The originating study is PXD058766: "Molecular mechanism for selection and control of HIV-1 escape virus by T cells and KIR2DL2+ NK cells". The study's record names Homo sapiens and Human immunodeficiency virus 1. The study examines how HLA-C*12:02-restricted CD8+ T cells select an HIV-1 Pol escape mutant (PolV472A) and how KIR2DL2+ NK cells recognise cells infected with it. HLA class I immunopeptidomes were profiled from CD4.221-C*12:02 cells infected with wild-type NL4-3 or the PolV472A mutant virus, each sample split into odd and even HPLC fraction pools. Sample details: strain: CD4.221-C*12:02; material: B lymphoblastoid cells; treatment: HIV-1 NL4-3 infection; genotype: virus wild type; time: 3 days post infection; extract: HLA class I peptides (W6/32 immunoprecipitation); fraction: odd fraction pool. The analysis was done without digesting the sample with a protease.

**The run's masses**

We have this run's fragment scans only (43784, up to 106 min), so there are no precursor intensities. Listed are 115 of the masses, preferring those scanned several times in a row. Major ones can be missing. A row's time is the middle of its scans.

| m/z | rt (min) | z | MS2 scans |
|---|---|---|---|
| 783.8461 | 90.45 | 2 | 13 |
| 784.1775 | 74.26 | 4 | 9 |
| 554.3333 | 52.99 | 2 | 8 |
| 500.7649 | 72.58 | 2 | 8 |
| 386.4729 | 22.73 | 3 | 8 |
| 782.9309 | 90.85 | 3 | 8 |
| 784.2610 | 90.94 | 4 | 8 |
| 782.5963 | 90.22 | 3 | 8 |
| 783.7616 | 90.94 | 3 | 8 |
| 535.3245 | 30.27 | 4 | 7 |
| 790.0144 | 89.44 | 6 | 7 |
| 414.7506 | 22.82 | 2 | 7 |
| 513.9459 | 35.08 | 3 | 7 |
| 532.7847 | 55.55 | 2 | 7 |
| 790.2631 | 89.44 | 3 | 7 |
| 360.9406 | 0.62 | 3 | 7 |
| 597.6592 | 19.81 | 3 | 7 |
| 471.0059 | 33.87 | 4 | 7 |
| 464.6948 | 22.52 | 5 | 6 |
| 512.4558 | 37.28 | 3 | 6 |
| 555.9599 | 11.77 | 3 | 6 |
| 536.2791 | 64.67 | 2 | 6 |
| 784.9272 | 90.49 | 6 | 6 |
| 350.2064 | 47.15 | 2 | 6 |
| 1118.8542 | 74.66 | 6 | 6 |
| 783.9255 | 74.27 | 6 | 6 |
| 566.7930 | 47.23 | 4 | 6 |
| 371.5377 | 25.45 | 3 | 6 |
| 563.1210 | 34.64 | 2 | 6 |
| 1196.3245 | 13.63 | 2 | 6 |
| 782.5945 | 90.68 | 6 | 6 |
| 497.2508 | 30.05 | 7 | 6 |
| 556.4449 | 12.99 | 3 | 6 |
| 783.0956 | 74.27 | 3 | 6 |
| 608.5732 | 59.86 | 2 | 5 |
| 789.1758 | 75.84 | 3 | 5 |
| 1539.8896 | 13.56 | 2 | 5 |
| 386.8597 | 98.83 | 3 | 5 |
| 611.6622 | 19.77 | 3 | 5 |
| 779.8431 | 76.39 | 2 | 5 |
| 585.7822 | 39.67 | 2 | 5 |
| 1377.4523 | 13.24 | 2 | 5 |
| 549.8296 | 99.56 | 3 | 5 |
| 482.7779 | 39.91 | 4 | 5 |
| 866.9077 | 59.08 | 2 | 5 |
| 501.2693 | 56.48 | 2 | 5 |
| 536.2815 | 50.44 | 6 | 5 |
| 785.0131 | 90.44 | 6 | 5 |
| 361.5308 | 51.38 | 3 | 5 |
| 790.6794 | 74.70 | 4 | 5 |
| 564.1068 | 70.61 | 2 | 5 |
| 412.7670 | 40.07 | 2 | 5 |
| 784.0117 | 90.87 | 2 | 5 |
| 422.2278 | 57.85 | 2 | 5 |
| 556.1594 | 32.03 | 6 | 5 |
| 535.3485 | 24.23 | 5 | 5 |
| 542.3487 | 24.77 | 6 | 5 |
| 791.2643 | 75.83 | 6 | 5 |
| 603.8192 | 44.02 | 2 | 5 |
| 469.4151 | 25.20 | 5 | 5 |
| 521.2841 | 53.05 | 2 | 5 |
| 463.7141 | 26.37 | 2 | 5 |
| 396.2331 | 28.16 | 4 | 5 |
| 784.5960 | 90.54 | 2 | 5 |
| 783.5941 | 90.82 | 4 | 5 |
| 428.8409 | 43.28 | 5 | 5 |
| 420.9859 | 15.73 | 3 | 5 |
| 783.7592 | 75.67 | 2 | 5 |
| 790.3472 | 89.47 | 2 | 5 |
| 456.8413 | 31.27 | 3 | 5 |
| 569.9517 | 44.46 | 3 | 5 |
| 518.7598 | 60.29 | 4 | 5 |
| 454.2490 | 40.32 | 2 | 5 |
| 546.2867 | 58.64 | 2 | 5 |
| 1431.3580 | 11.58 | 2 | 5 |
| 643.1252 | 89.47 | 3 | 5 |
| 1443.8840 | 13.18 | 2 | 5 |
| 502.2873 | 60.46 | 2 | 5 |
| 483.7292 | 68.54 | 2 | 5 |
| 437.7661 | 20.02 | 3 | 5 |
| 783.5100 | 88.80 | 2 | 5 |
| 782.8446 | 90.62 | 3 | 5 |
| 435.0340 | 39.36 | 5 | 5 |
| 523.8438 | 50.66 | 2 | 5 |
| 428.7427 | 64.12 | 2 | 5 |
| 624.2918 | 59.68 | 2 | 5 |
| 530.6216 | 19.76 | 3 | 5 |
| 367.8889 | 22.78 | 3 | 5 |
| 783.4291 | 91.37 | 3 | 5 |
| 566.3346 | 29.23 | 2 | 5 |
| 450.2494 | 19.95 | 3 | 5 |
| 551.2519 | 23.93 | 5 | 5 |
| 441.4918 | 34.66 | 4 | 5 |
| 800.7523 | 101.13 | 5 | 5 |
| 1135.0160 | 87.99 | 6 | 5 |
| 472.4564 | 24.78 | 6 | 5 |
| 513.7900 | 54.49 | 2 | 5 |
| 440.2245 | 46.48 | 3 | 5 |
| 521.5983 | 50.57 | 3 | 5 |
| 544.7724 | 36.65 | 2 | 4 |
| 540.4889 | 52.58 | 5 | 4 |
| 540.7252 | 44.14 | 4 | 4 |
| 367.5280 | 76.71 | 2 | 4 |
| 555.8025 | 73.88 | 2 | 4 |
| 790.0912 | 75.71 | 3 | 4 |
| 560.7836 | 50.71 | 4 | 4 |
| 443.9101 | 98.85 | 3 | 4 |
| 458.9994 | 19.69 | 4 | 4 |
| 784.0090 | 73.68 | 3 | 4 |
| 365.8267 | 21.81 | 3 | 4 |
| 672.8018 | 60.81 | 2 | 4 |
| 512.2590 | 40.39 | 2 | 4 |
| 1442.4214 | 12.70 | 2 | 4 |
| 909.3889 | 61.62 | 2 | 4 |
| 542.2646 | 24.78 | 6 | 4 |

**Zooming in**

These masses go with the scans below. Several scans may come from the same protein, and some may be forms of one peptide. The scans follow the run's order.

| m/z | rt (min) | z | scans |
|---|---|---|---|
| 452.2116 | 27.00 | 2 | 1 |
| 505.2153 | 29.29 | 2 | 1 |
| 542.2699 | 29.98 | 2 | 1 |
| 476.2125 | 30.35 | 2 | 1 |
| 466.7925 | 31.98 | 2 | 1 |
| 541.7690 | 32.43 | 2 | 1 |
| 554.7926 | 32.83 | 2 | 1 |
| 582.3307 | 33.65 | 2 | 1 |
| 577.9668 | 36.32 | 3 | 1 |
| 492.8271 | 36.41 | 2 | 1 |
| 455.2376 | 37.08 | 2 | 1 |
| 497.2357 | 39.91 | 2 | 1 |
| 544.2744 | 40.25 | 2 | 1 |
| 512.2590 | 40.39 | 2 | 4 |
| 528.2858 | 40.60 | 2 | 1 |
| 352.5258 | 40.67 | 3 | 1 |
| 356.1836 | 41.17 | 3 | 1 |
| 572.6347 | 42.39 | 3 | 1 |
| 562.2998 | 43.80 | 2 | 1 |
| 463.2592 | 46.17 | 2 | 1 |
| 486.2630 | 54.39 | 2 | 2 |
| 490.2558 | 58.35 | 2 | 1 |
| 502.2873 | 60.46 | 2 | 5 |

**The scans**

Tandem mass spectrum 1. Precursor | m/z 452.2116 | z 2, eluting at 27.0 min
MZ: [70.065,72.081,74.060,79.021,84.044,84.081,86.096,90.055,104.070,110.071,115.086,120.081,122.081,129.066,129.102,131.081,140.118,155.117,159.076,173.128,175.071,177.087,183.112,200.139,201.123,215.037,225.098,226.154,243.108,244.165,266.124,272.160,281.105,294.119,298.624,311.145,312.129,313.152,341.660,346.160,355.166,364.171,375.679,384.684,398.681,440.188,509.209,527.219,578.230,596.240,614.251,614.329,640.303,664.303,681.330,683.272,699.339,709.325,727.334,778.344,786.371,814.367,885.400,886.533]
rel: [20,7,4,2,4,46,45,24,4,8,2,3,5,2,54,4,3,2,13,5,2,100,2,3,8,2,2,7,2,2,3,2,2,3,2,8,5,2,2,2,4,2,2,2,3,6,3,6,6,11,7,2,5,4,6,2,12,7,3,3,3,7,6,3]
Best hit: SSHQSSLSA
Est. probability: 0.99
Fragment assignments: y2 177.087; imm. L/I 86.096; y1 90.055; y2-18 159.076; a7 699.339; b6-18 596.240; imm. H 110.071; internal SL 201.123; b7-18 709.325; b6 614.251; b8 814.367; b5 527.219; b4 440.188; internal SL-28 173.128; b3 312.129; imm. Q-17 84.044; b7-18(2+) 355.166; a8 786.371; internal HQ 266.124; b7 727.334; b5-18 509.209; b8-18(2+) 398.681; b3-18 294.119; internal SH 225.098; b6-18(2+) 298.624; b2 175.071; y3-18 272.160; internal SL-18 183.112; b7(2+) 364.171

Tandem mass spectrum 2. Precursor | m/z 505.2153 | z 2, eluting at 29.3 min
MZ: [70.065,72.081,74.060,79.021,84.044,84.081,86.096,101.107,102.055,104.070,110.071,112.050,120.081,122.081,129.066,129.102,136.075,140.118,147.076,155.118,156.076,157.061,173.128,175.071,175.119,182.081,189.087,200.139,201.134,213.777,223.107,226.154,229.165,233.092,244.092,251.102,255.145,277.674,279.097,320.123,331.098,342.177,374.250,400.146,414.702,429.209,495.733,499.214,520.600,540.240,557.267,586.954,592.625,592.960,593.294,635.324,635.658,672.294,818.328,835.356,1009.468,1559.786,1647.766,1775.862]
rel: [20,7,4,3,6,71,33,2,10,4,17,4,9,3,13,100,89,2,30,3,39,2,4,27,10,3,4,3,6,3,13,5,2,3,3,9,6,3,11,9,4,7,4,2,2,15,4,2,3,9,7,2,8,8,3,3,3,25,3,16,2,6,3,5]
Best hit: SSYDQSSVH
Est. probability: 0.99
Fragment assignments: imm. Y 136.075; y1 156.076; a2 147.076; b2 175.071; y6 672.294; imm. H 110.071; y7 835.356; y4 429.209; internal SY-28 223.107; internal YD 279.097; y5-17 540.240; b3-18 320.123; internal SY 251.102; y5 557.267; y3 342.177; imm. V 72.081; imm. Q-17 84.044; y2 255.145; internal SY-18 233.092; y7-17 818.328; internal DQ 244.092; b2-18 157.061

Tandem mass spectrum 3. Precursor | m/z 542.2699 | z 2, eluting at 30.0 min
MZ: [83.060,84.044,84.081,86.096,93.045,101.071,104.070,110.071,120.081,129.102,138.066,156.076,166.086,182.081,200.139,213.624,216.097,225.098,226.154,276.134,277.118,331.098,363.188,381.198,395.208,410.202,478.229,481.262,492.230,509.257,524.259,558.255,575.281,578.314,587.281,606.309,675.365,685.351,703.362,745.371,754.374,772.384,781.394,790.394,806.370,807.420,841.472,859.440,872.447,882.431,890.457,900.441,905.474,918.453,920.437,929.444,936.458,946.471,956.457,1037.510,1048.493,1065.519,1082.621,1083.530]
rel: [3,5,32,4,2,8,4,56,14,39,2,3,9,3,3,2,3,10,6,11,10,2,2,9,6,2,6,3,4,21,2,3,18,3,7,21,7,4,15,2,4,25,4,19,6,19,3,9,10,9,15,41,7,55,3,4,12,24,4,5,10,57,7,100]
Best hit: HSRQPPSQF
Est. probability: 0.99
Fragment assignments: prec 1083.530; imm. H 110.071; b8 918.453; b8-18 900.441; b7-18 772.384; y8 946.471; b4 509.257; b5 606.309; b7 790.394; y5 575.281; a8 890.457; b6 703.362; imm. F 120.081; y2-18 276.134; y2-17 277.118; b2 225.098; y1 166.086; y7 859.440; b3 381.198; imm. Q 101.071; a6 675.365; y4 478.229; imm. Q-17 84.044; y8-17 929.444; b6-18 685.351; b4-17 492.230; internal SQ 216.097; a5 578.314; a4 481.262; y5-17 558.255; internal QPPS 410.202; b3-18 363.188

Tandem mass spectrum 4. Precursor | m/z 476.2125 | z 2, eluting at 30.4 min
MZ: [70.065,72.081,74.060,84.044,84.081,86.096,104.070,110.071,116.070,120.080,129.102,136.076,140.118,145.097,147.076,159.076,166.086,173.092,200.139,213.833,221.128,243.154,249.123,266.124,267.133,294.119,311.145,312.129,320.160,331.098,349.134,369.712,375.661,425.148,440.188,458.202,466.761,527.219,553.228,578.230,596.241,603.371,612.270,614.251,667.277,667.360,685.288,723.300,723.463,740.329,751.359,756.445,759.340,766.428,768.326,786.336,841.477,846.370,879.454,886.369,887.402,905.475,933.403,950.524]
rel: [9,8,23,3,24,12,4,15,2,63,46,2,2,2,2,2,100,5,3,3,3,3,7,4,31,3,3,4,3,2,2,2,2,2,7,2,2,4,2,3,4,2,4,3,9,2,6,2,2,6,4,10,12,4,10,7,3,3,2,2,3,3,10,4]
Best hit: SSHQSSATF
Est. probability: 0.99
Fragment assignments: y1 166.086; imm. F 120.080; y2 267.133; imm. T 74.060; imm. H 110.071; y7-18 759.340; b8-18 768.326; b7-18 667.277; y2-18 249.123; b4 440.188; b8 786.336; b7 685.288; internal AT 173.092; b3 312.129; internal HQ 266.124; b6-18 596.241; b5 527.219; y3-18 320.160; b3-18 294.119; y8-18 846.370; b6 614.251; imm. Q-17 84.044; internal AT-28 145.097; a2 147.076; internal SA 159.076

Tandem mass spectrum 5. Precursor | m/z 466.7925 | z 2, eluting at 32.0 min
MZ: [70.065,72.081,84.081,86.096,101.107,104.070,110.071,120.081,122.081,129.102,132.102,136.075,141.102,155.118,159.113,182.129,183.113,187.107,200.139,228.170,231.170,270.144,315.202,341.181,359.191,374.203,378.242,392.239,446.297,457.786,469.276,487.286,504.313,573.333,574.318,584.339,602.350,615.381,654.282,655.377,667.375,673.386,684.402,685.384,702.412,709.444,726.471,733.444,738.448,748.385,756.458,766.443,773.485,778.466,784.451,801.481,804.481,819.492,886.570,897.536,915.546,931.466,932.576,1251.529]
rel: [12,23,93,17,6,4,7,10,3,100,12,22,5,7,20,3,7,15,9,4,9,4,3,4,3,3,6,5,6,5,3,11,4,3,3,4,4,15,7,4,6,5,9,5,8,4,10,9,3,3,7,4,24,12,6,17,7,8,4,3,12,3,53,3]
Best hit: KASTVKSVL
Est. probability: 0.99
Fragment assignments: imm. K-17 84.081; prec 932.576; a8 773.485; imm. V 72.081; imm. L/I 86.096; b8 801.481; b6 615.381; y1 132.102; b5 487.286; b2 200.139; y2 231.170; y7 733.444; b7-18 684.402; b7 702.412; y8 804.481; b2-17 183.113; y4 446.297; b8-17 784.451; a1 101.107; b8-18(2+) 392.239; prec-18(2+) 457.786; b7-17 685.384; b3-17 270.144; internal VKS 315.202; internal ASTV 359.191; b5-18 469.276; b2-18 182.129

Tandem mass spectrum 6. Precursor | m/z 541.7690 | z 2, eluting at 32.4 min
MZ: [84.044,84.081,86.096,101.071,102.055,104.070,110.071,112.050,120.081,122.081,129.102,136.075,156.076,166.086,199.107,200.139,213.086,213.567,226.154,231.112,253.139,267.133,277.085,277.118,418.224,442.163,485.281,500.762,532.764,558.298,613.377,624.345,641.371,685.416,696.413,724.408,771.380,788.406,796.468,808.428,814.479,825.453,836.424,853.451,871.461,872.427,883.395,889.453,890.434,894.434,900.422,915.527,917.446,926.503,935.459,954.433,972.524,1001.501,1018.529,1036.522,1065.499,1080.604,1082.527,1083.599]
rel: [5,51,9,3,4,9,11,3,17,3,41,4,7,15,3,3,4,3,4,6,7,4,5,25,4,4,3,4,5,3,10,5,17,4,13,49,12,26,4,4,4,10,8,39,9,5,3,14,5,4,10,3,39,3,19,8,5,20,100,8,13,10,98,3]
Best hit: KAREGVM[+15.9949]EF
Est. probability: 0.99
Fragment assignments: prec 1082.527; imm. K-17 84.081; b7-64 724.408; b8-64 853.451; b8 917.446; b7 788.406; y2-18 277.118; b6 641.371; imm. F 120.081; y1 166.086; a8 889.453; b7-17 771.380; a6 613.377; b8-17 900.422; y8 954.433; y8-64 890.434; imm. E-18 84.044; b6-17 624.345; prec-18(2+) 532.764; y3 442.163; imm. E 102.055; y7 883.395; b2 200.139; b4 485.281

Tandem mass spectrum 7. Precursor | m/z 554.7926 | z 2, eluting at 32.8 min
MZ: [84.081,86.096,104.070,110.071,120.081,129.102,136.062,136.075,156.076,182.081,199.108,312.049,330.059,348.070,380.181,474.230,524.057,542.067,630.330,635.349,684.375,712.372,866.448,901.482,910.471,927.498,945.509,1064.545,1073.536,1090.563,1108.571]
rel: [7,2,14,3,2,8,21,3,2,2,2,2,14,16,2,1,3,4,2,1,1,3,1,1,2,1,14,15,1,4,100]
Best hit: TTRDRVPTY
Est. probability: 0.90
Fragment assignments: prec 1108.571; b6-17 712.372; imm. Y 136.075; y3 380.181; b8-17 910.471; b5 630.330; y1 182.081; b4 474.230; y5 635.349; b8 927.498

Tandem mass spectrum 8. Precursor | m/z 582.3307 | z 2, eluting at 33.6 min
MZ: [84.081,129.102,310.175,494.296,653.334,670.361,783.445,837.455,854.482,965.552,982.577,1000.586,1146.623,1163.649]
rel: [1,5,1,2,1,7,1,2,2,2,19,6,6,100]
Best hit: RIREDIAKY
Est. probability: 0.99
Fragment assignments: prec 1163.649; b8 982.577; b5 670.361; b8-17 965.552; b7-17 837.455; b7 854.482; y4 494.296; b5-17 653.334; y2 310.175; b6 783.445; imm. K-17 84.081

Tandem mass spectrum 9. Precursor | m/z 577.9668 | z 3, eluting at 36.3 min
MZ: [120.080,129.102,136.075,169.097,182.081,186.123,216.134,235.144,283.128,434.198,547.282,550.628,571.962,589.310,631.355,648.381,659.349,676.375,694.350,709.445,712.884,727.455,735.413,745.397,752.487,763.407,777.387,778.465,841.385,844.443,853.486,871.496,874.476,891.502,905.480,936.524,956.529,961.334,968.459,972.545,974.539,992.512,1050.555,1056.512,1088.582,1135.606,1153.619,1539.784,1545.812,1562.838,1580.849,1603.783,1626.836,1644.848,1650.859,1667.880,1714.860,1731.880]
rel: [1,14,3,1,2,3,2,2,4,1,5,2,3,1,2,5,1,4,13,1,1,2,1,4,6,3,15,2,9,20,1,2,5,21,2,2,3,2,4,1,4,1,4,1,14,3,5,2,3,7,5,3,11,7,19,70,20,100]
Best hit: KDRYISKM[+15.9949]FLRGDS
Est. probability: 0.99
Fragment assignments: prec 1731.880; b7 891.502; y7-64 777.387; y6 694.350; b13 1626.836; y7 841.385; b13-64 1562.838; y5 547.282; a5 648.381; b7-17 874.476; b5 676.375; b8-64 974.539; b6-18 745.397; imm. Y 136.075; y13 1603.783; b6 763.407; prec-18(3+) 571.962; y13-64 1539.784; a2 216.134; y8-64 905.480; imm. F 120.080; y4 434.198; a6 735.413; y9-64 992.512; b5-17 659.349; y9 1056.512

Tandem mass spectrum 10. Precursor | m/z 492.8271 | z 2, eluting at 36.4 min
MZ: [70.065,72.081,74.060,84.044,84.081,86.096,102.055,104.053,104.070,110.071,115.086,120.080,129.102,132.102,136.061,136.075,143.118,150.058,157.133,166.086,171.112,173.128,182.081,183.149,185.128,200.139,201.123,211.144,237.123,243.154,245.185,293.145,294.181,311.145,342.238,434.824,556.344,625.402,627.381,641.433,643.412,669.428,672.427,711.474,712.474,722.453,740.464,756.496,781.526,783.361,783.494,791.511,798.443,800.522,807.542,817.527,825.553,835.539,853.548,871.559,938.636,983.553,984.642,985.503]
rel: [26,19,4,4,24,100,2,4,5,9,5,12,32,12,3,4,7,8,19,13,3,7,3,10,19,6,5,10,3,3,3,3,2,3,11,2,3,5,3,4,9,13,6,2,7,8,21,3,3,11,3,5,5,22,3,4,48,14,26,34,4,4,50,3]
Best hit: IAKKTTPLL
Est. probability: 0.99
Fragment assignments: imm. L/I 86.096; prec 984.642; a8 825.553; y8 871.559; b8 853.548; imm. P 70.065; imm. K-17 84.081; y7 800.522; b7 740.464; a2 157.133; b2 185.128; b8-18 835.539; y1 132.102; y3 342.238; internal PL-28 183.149; internal PL 211.144; b6 643.412; b7-18 722.453; a7 712.474; internal AK 200.139; y6 672.427; b6-18 625.402; imm. T 74.060; y2 245.185; y7-17 783.494

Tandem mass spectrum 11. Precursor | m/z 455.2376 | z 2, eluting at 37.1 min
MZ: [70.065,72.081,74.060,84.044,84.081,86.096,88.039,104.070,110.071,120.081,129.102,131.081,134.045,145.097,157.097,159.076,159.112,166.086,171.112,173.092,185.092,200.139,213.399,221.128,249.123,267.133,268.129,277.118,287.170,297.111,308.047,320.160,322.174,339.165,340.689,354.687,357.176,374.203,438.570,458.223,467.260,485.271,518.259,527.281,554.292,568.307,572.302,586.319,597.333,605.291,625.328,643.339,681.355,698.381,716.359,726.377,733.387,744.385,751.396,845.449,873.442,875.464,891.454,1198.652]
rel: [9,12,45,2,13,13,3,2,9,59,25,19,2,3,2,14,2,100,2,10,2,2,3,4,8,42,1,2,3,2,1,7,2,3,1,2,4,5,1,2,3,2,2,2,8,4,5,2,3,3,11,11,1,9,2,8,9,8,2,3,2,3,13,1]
Best hit: SAKSPTATF
Est. probability: 0.99
Fragment assignments: y1 166.086; imm. F 120.081; imm. T 74.060; y2 267.133; a2 131.081; b2 159.076; imm. K-17 84.081; b7-18 625.328; b7 643.339; internal TA 173.092; imm. P 70.065; y7-18 733.387; b6-18 554.292; b8 744.385; b8-18 726.377; y2-18 249.123; y3-18 320.160; b4 374.203; b6 572.302; b4-17 357.176; b3 287.170; y6-18 605.291; internal TA-28 145.097; internal SP 185.092; y7 751.396; b7(2+) 322.174; internal AK 200.139; internal SP-28 157.097; y5-18 518.259

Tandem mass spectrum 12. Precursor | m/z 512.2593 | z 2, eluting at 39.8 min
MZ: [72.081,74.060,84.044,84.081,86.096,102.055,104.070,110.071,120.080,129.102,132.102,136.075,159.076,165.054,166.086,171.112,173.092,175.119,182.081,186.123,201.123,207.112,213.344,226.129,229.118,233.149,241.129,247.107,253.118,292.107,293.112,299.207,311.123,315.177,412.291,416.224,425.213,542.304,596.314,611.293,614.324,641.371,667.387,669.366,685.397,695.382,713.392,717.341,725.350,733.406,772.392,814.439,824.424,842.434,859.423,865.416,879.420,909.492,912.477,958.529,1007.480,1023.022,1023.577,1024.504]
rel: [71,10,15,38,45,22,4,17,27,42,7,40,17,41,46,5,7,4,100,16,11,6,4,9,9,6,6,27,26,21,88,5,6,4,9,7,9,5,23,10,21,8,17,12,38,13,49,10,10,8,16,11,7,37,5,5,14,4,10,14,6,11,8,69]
Best hit: GTRTPTVEY
Est. probability: 0.95
Fragment assignments: y1 182.081; y2-18 293.112; imm. V 72.081; b7 713.392; imm. Y 136.075; a7 685.397; b8 842.434; b6-18 596.314; imm. E 102.055; b6 614.324; b2 159.076; imm. E-18 84.044; b7-18 695.382; a8 814.439; imm. T 74.060; b8-18 824.424; b4 416.224; y2 311.123; b3 315.177

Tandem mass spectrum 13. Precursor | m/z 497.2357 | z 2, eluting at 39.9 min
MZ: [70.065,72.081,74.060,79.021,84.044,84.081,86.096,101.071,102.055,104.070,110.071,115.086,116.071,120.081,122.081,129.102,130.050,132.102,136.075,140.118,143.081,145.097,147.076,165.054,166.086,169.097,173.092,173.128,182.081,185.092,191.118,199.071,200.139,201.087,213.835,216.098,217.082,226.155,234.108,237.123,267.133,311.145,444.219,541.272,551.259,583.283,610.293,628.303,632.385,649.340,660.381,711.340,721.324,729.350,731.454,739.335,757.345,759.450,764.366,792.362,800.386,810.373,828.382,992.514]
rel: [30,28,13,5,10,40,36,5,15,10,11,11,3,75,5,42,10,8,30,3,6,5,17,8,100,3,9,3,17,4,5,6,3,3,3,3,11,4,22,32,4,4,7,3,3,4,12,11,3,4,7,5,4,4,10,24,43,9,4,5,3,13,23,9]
Best hit: TARDPSEAF
Est. probability: 0.99
Fragment assignments: y1 166.086; imm. F 120.081; b7 757.345; y2 237.123; imm. P 70.065; b7-18 739.335; b8 828.382; imm. E 102.055; a1 74.060; b8-18 810.373; b6-18 610.293; b6 628.303; internal SE 217.082; imm. E-18 84.044; b2 173.092; b4 444.219; internal SE-18 199.071; a2 145.097; a7 729.350; internal PS 185.092; internal EA 201.087; b5 541.272; a8 800.386

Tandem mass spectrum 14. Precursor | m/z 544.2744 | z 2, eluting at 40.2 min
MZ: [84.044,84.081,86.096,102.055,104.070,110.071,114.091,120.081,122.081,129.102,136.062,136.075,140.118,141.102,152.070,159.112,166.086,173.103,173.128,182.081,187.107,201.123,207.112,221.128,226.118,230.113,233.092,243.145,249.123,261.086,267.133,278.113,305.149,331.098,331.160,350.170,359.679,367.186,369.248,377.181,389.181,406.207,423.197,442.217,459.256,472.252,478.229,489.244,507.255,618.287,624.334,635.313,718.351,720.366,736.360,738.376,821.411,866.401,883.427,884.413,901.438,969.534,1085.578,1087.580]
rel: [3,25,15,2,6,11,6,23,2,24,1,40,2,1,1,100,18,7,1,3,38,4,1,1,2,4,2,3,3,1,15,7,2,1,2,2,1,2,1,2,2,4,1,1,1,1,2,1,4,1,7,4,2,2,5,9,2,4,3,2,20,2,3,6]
Best hit: SVYNKTQTF
Est. probability: 0.99
Fragment assignments: a2 159.112; imm. Y 136.075; b2 187.107; imm. K-17 84.081; imm. F 120.081; y7 901.438; y1 166.086; y2 267.133; y6 738.376; y5 624.334; internal YN 278.113; internal YNKT 507.255; internal TQ 230.113; internal YNK 406.207; imm. Q-17 84.044; internal NK 243.145; y7-18 883.427; y2-18 249.123; y7-17 884.413; b3 350.170; y4-18 478.229; internal TQT 331.160; b7 821.411; y3-18 377.181; y6-18 720.366; y7-18(2+) 442.217; internal KTQT 459.256; internal NKTQ 472.252

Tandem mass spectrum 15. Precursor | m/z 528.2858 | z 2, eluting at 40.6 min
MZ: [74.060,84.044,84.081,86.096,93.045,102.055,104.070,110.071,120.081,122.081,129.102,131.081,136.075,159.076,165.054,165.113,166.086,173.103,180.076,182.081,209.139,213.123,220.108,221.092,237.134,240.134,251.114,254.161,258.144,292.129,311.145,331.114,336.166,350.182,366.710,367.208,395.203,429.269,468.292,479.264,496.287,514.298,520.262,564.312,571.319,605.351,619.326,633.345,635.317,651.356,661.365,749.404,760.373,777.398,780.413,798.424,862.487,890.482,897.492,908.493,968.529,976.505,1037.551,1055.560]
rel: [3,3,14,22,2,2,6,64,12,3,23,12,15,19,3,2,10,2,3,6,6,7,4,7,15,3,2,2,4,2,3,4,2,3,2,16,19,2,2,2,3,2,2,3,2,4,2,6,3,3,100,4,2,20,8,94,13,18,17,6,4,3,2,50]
Best hit: SAVHPREIF
Est. probability: 0.99
Fragment assignments: y5 661.365; y6 798.424; imm. H 110.071; prec 1055.560; imm. L/I 86.096; b7 777.398; b2 159.076; b4 395.203; b8 890.482; y7 897.492; a4 367.208; internal VH 237.134; a8 862.487; a2 131.081; imm. F 120.081; y1 166.086; y6-18 780.413; internal VH-28 209.139; b3 258.144; y8 968.529; a7 749.404; internal PREI 496.287; y4 564.312; imm. E-18 84.044; b3-18 240.134; imm. E 102.055; internal HPRE 520.262; internal PR 254.161; b7-17 760.373

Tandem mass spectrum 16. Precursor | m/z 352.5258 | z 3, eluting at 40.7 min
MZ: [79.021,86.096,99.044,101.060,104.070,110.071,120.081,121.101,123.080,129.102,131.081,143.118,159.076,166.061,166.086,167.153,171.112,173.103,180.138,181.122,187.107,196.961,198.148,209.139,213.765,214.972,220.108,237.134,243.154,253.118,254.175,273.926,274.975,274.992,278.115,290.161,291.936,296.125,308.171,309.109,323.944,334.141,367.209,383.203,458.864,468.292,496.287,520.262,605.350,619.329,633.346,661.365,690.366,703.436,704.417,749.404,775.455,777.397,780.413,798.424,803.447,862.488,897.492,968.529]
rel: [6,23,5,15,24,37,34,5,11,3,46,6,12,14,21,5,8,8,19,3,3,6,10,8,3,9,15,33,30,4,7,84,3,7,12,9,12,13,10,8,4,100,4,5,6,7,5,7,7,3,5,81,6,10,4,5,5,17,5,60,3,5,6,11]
The same neutral mass as scan 15, in a different charge state and at about the same time. Recurring here: that scan's b2, b7, y1, y5, y6, y7 and y8.
Best hit: SAVHPREIF
Est. probability: 0.99
Fragment assignments: y5 661.365; y6 798.424; a2 131.081; imm. H 110.071; imm. F 120.081; imm. L/I 86.096; y1 166.086; b7 777.397; b2 159.076; y8 968.529; internal AVH 308.171; internal HPRE 520.262; y7 897.492; y6-18 780.413; internal PREI 496.287; a7 749.404; internal PRE 383.203

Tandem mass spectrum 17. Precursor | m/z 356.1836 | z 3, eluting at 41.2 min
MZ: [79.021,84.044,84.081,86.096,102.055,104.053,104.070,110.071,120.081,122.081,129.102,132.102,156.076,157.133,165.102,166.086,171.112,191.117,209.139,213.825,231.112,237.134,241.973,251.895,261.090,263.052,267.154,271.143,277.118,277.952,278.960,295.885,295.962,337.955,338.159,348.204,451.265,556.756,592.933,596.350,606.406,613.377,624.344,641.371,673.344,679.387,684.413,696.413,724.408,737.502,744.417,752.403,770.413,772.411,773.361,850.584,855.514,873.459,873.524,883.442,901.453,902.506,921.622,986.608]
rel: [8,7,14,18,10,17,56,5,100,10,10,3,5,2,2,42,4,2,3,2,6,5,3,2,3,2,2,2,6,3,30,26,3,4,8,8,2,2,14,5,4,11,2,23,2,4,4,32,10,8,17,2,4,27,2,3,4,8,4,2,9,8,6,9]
Relative to scan 6, this peptide measures about 15.99 Da lighter. Recurring here: scan 6's b6 and y1. Shifted by that mass: that scan's b7 to 772.411, b8 to 901.453.
Best hit: KAREGVMEF
Est. probability: 0.90
Fragment assignments: imm. F 120.081; y1 166.086; b7 772.411; b6 641.371; imm. M 104.053; a7 744.417; imm. K-17 84.081; a6 613.377; imm. E 102.055; b8 901.453; a8 873.459; imm. E-18 84.044; y2-18 277.118; b8-18 883.442; b6-17 624.344

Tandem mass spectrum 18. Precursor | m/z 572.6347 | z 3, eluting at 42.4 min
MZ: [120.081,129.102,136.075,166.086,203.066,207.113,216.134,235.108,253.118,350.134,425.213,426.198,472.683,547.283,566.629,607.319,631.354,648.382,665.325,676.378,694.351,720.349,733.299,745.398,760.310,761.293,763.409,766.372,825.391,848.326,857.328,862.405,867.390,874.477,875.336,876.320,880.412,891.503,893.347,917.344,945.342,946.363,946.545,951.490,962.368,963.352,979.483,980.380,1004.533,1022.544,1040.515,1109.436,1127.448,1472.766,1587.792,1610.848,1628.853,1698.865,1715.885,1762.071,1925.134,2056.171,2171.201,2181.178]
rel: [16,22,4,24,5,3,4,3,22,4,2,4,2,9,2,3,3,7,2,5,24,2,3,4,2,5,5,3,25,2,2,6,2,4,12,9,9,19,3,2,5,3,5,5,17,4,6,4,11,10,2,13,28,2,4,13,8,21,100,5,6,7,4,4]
Against scan 9, the neutral mass is about 16.00 Da lighter. The peaks in common include scan 9's b5, b6, b7, y5 and y6. Shifted by that mass: that scan's b13 to 1610.848, y7 to 825.391, y9 to 1040.515, y13 to 1587.792.
Best hit: KDRYISKMFLRGDS
Est. probability: 0.99
Fragment assignments: prec 1715.885; y7 825.391; y6 694.351; b7 891.503; imm. F 120.081; b13 1610.848; b8-18 1004.533; b8 1022.544; y5 547.283; a5 648.382; b6 763.409; b5 676.378; y2-18 203.066; b6-18 745.398; y13 1587.792; b7-17 874.477; a2 216.134; imm. Y 136.075; prec-18(3+) 566.629; y12 1472.766; y9 1040.515

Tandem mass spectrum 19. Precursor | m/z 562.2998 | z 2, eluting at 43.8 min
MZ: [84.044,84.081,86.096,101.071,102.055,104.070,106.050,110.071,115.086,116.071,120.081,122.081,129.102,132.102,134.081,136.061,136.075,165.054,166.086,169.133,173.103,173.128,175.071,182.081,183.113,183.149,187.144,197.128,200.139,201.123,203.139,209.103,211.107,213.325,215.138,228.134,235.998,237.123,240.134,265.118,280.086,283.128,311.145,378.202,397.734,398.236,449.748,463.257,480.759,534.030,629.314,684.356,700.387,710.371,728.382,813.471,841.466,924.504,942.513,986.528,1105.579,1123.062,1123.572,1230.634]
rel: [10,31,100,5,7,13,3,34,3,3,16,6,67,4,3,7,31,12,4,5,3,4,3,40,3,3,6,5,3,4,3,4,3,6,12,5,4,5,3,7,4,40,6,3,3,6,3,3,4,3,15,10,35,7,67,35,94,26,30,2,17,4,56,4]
Best hit: HARYTVLTY
Est. probability: 0.98
Fragment assignments: imm. L/I 86.096; b7 841.466; b6 728.382; y1 182.081; y2 283.128; a6 700.387; a7 813.471; imm. H 110.071; imm. Y 136.075; b8 942.513; b8-18 924.504; b5 629.314; internal LT 215.138; y2-18 265.118; b6-18 710.371; internal LT-28 187.144; internal LT-18 197.128; internal TV 201.123; b2 209.103; internal TV-28 173.128; internal TV-18 183.113; y3-18 378.202; y8 986.528

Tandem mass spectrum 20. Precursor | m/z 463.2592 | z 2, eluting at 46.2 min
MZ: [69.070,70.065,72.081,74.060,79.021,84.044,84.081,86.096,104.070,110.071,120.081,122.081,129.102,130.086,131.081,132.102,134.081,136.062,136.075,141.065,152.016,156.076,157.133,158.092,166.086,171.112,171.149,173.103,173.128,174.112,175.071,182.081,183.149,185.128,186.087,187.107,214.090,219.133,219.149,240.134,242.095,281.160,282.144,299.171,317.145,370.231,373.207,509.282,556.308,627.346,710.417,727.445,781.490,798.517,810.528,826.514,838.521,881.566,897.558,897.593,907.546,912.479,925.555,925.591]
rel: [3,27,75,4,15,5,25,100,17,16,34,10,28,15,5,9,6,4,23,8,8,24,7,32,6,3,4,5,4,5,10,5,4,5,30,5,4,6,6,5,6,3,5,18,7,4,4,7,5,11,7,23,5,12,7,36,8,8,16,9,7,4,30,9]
Best hit: NAIASTLVH
Est. probability: 0.70
Other possibilities: NALASHIIS (0.25)
More than one peptide fits the precursor and some of the fragments.
Fragment assignments under the best match: imm. L/I 86.096; imm. V 72.081; a2 158.092; b2 186.087; y1 156.076; b3 299.171; imm. H 110.071; y6 627.346; y5 556.308; b3-17 282.144; imm. T 74.060; internal IAST 373.207; b3-18 281.160

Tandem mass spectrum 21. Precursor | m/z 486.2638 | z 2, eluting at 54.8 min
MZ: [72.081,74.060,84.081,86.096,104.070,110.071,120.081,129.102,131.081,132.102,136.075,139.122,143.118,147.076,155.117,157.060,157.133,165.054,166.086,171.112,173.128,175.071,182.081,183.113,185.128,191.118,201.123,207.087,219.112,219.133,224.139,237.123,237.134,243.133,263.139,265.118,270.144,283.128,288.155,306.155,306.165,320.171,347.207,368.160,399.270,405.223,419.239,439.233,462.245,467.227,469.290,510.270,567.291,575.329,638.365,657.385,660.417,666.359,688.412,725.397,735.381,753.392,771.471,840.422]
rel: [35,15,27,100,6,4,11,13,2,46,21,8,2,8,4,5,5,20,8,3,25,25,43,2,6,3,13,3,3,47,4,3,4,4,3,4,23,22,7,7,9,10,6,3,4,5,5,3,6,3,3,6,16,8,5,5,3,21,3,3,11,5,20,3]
Best hit: KAFYGVSSL
Est. probability: 0.99
Fragment assignments: imm. L/I 86.096; y2 219.133; y1 132.102; imm. V 72.081; imm. K-17 84.081; internal SS 175.071; b6 666.359; imm. Y 136.075; b5 567.291; y2-18 201.123; imm. F 120.081; b7-18 735.381; y3 306.165; internal SS-28 147.076; y3-18 288.155; b4 510.270; b3 347.207; a6 638.365; b7 753.392; internal SS-18 157.060; b8 840.422; internal FYG 368.160; internal AF-28 191.118; a7 725.397; internal AF 219.112; internal FYGV 467.227; b2-17 183.113

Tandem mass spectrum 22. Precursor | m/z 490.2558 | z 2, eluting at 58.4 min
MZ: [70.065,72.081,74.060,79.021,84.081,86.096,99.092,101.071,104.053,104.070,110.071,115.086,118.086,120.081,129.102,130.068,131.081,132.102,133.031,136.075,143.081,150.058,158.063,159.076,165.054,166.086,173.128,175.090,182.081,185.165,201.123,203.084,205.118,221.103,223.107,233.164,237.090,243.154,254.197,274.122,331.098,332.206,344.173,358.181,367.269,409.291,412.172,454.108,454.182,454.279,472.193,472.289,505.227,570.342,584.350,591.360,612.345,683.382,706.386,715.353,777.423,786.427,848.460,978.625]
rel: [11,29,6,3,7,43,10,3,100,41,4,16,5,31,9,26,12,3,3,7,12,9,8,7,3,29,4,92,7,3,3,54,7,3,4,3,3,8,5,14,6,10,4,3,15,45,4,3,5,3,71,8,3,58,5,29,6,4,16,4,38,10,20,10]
Best hit: MAADGRLVF
Est. probability: 0.99
Fragment assignments: imm. M 104.053; a2 175.090; b2 203.084; imm. L/I 86.096; y7 777.423; imm. F 120.081; imm. V 72.081; y1 166.086; y5 591.360; y8 848.460; y6 706.386; internal AA-28 115.086; b3 274.122; internal AA 143.081; b7 715.353; b7(2+) 358.181

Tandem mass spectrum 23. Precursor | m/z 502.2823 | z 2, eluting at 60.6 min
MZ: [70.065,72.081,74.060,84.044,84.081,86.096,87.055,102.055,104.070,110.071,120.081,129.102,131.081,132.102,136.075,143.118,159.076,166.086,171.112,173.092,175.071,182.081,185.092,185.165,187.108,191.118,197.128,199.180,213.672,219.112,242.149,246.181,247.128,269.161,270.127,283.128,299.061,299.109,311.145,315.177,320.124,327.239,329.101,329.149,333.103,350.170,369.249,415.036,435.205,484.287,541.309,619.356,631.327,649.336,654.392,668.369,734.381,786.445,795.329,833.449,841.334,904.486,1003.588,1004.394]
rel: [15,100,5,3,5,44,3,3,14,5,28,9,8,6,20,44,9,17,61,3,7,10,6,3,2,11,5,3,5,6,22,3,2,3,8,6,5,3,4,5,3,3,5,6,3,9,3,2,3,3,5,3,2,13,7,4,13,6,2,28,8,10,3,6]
Best hit: VAVDRLPSF
Est. probability: 0.99
Fragment assignments: imm. V 72.081; b2 171.112; imm. L/I 86.096; a2 143.118; y7 833.449; imm. F 120.081; y1 166.086; imm. P 70.065; y6 734.381; y8 904.486; y3 350.170; b6 654.392; internal PS 185.092; b5 541.309; y5 619.356; internal VDRL 484.287

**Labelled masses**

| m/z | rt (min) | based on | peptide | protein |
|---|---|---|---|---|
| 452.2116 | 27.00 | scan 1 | SSHQSSLSA | UBAP2 |
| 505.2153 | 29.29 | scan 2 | SSYDQSSVH | UBAP2 |
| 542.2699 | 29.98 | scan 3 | HSRQPPSQF | MCM7 |
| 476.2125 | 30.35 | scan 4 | SSHQSSATF | UBAP2 |
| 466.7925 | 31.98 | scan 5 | KASTVKSVL | LRPPRC |
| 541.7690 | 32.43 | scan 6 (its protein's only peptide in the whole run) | KAREGVM[+15.9949]EF | NDUFS1 (rests on one peptide) |
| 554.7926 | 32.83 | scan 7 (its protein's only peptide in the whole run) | TTRDRVPTY | CASP7 (rests on one peptide) |
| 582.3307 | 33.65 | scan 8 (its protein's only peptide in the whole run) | RIREDIAKY | SLU7 (rests on one peptide) |
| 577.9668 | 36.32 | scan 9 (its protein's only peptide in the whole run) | KDRYISKM[+15.9949]FLRGDS | SNRPD2 (rests on one peptide) |
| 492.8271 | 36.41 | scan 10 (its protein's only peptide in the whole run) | IAKKTTPLL | UPF3B (rests on one peptide) |
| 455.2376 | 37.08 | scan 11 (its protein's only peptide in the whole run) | SAKSPTATF | GPBP1L1 (rests on one peptide) |
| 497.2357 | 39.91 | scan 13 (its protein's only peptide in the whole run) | TARDPSEAF | TOGARAM1 (rests on one peptide) |
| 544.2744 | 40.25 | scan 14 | SVYNKTQTF | UBAP2 |
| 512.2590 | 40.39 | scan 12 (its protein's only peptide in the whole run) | GTRTPTVEY | CAB39 (rests on one peptide) |
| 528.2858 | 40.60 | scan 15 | SAVHPREIF | DBNL |
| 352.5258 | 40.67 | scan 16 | SAVHPREIF | DBNL |
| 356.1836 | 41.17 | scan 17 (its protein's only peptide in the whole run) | KAREGVMEF | NDUFS1 (rests on one peptide) |
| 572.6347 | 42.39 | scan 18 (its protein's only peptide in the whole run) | KDRYISKMFLRGDS | SNRPD2 (rests on one peptide) |
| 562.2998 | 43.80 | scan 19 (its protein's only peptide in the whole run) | HARYTVLTY | PSME4 (rests on one peptide) |
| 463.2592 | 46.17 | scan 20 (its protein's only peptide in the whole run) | NAIASTLVH (uncertain) | PAPOLA, if the peptide is right (rests on one peptide) |
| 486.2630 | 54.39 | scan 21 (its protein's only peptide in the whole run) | KAFYGVSSL | ZNF2 (rests on one peptide) |
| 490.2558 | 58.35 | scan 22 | MAADGRLVF | WDR36 |
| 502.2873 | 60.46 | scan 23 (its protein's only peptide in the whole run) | VAVDRLPSF | PYROXD2 (rests on one peptide) |

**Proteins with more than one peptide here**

- Scans 1, 2, 4 and 14: 4 peptides of Ubiquitin-associated protein 2 (UBAP2, Q5T6F2). These scans cover residues 615-623, 706-714, 733-741 and 1018-1026 of its 1119 residues.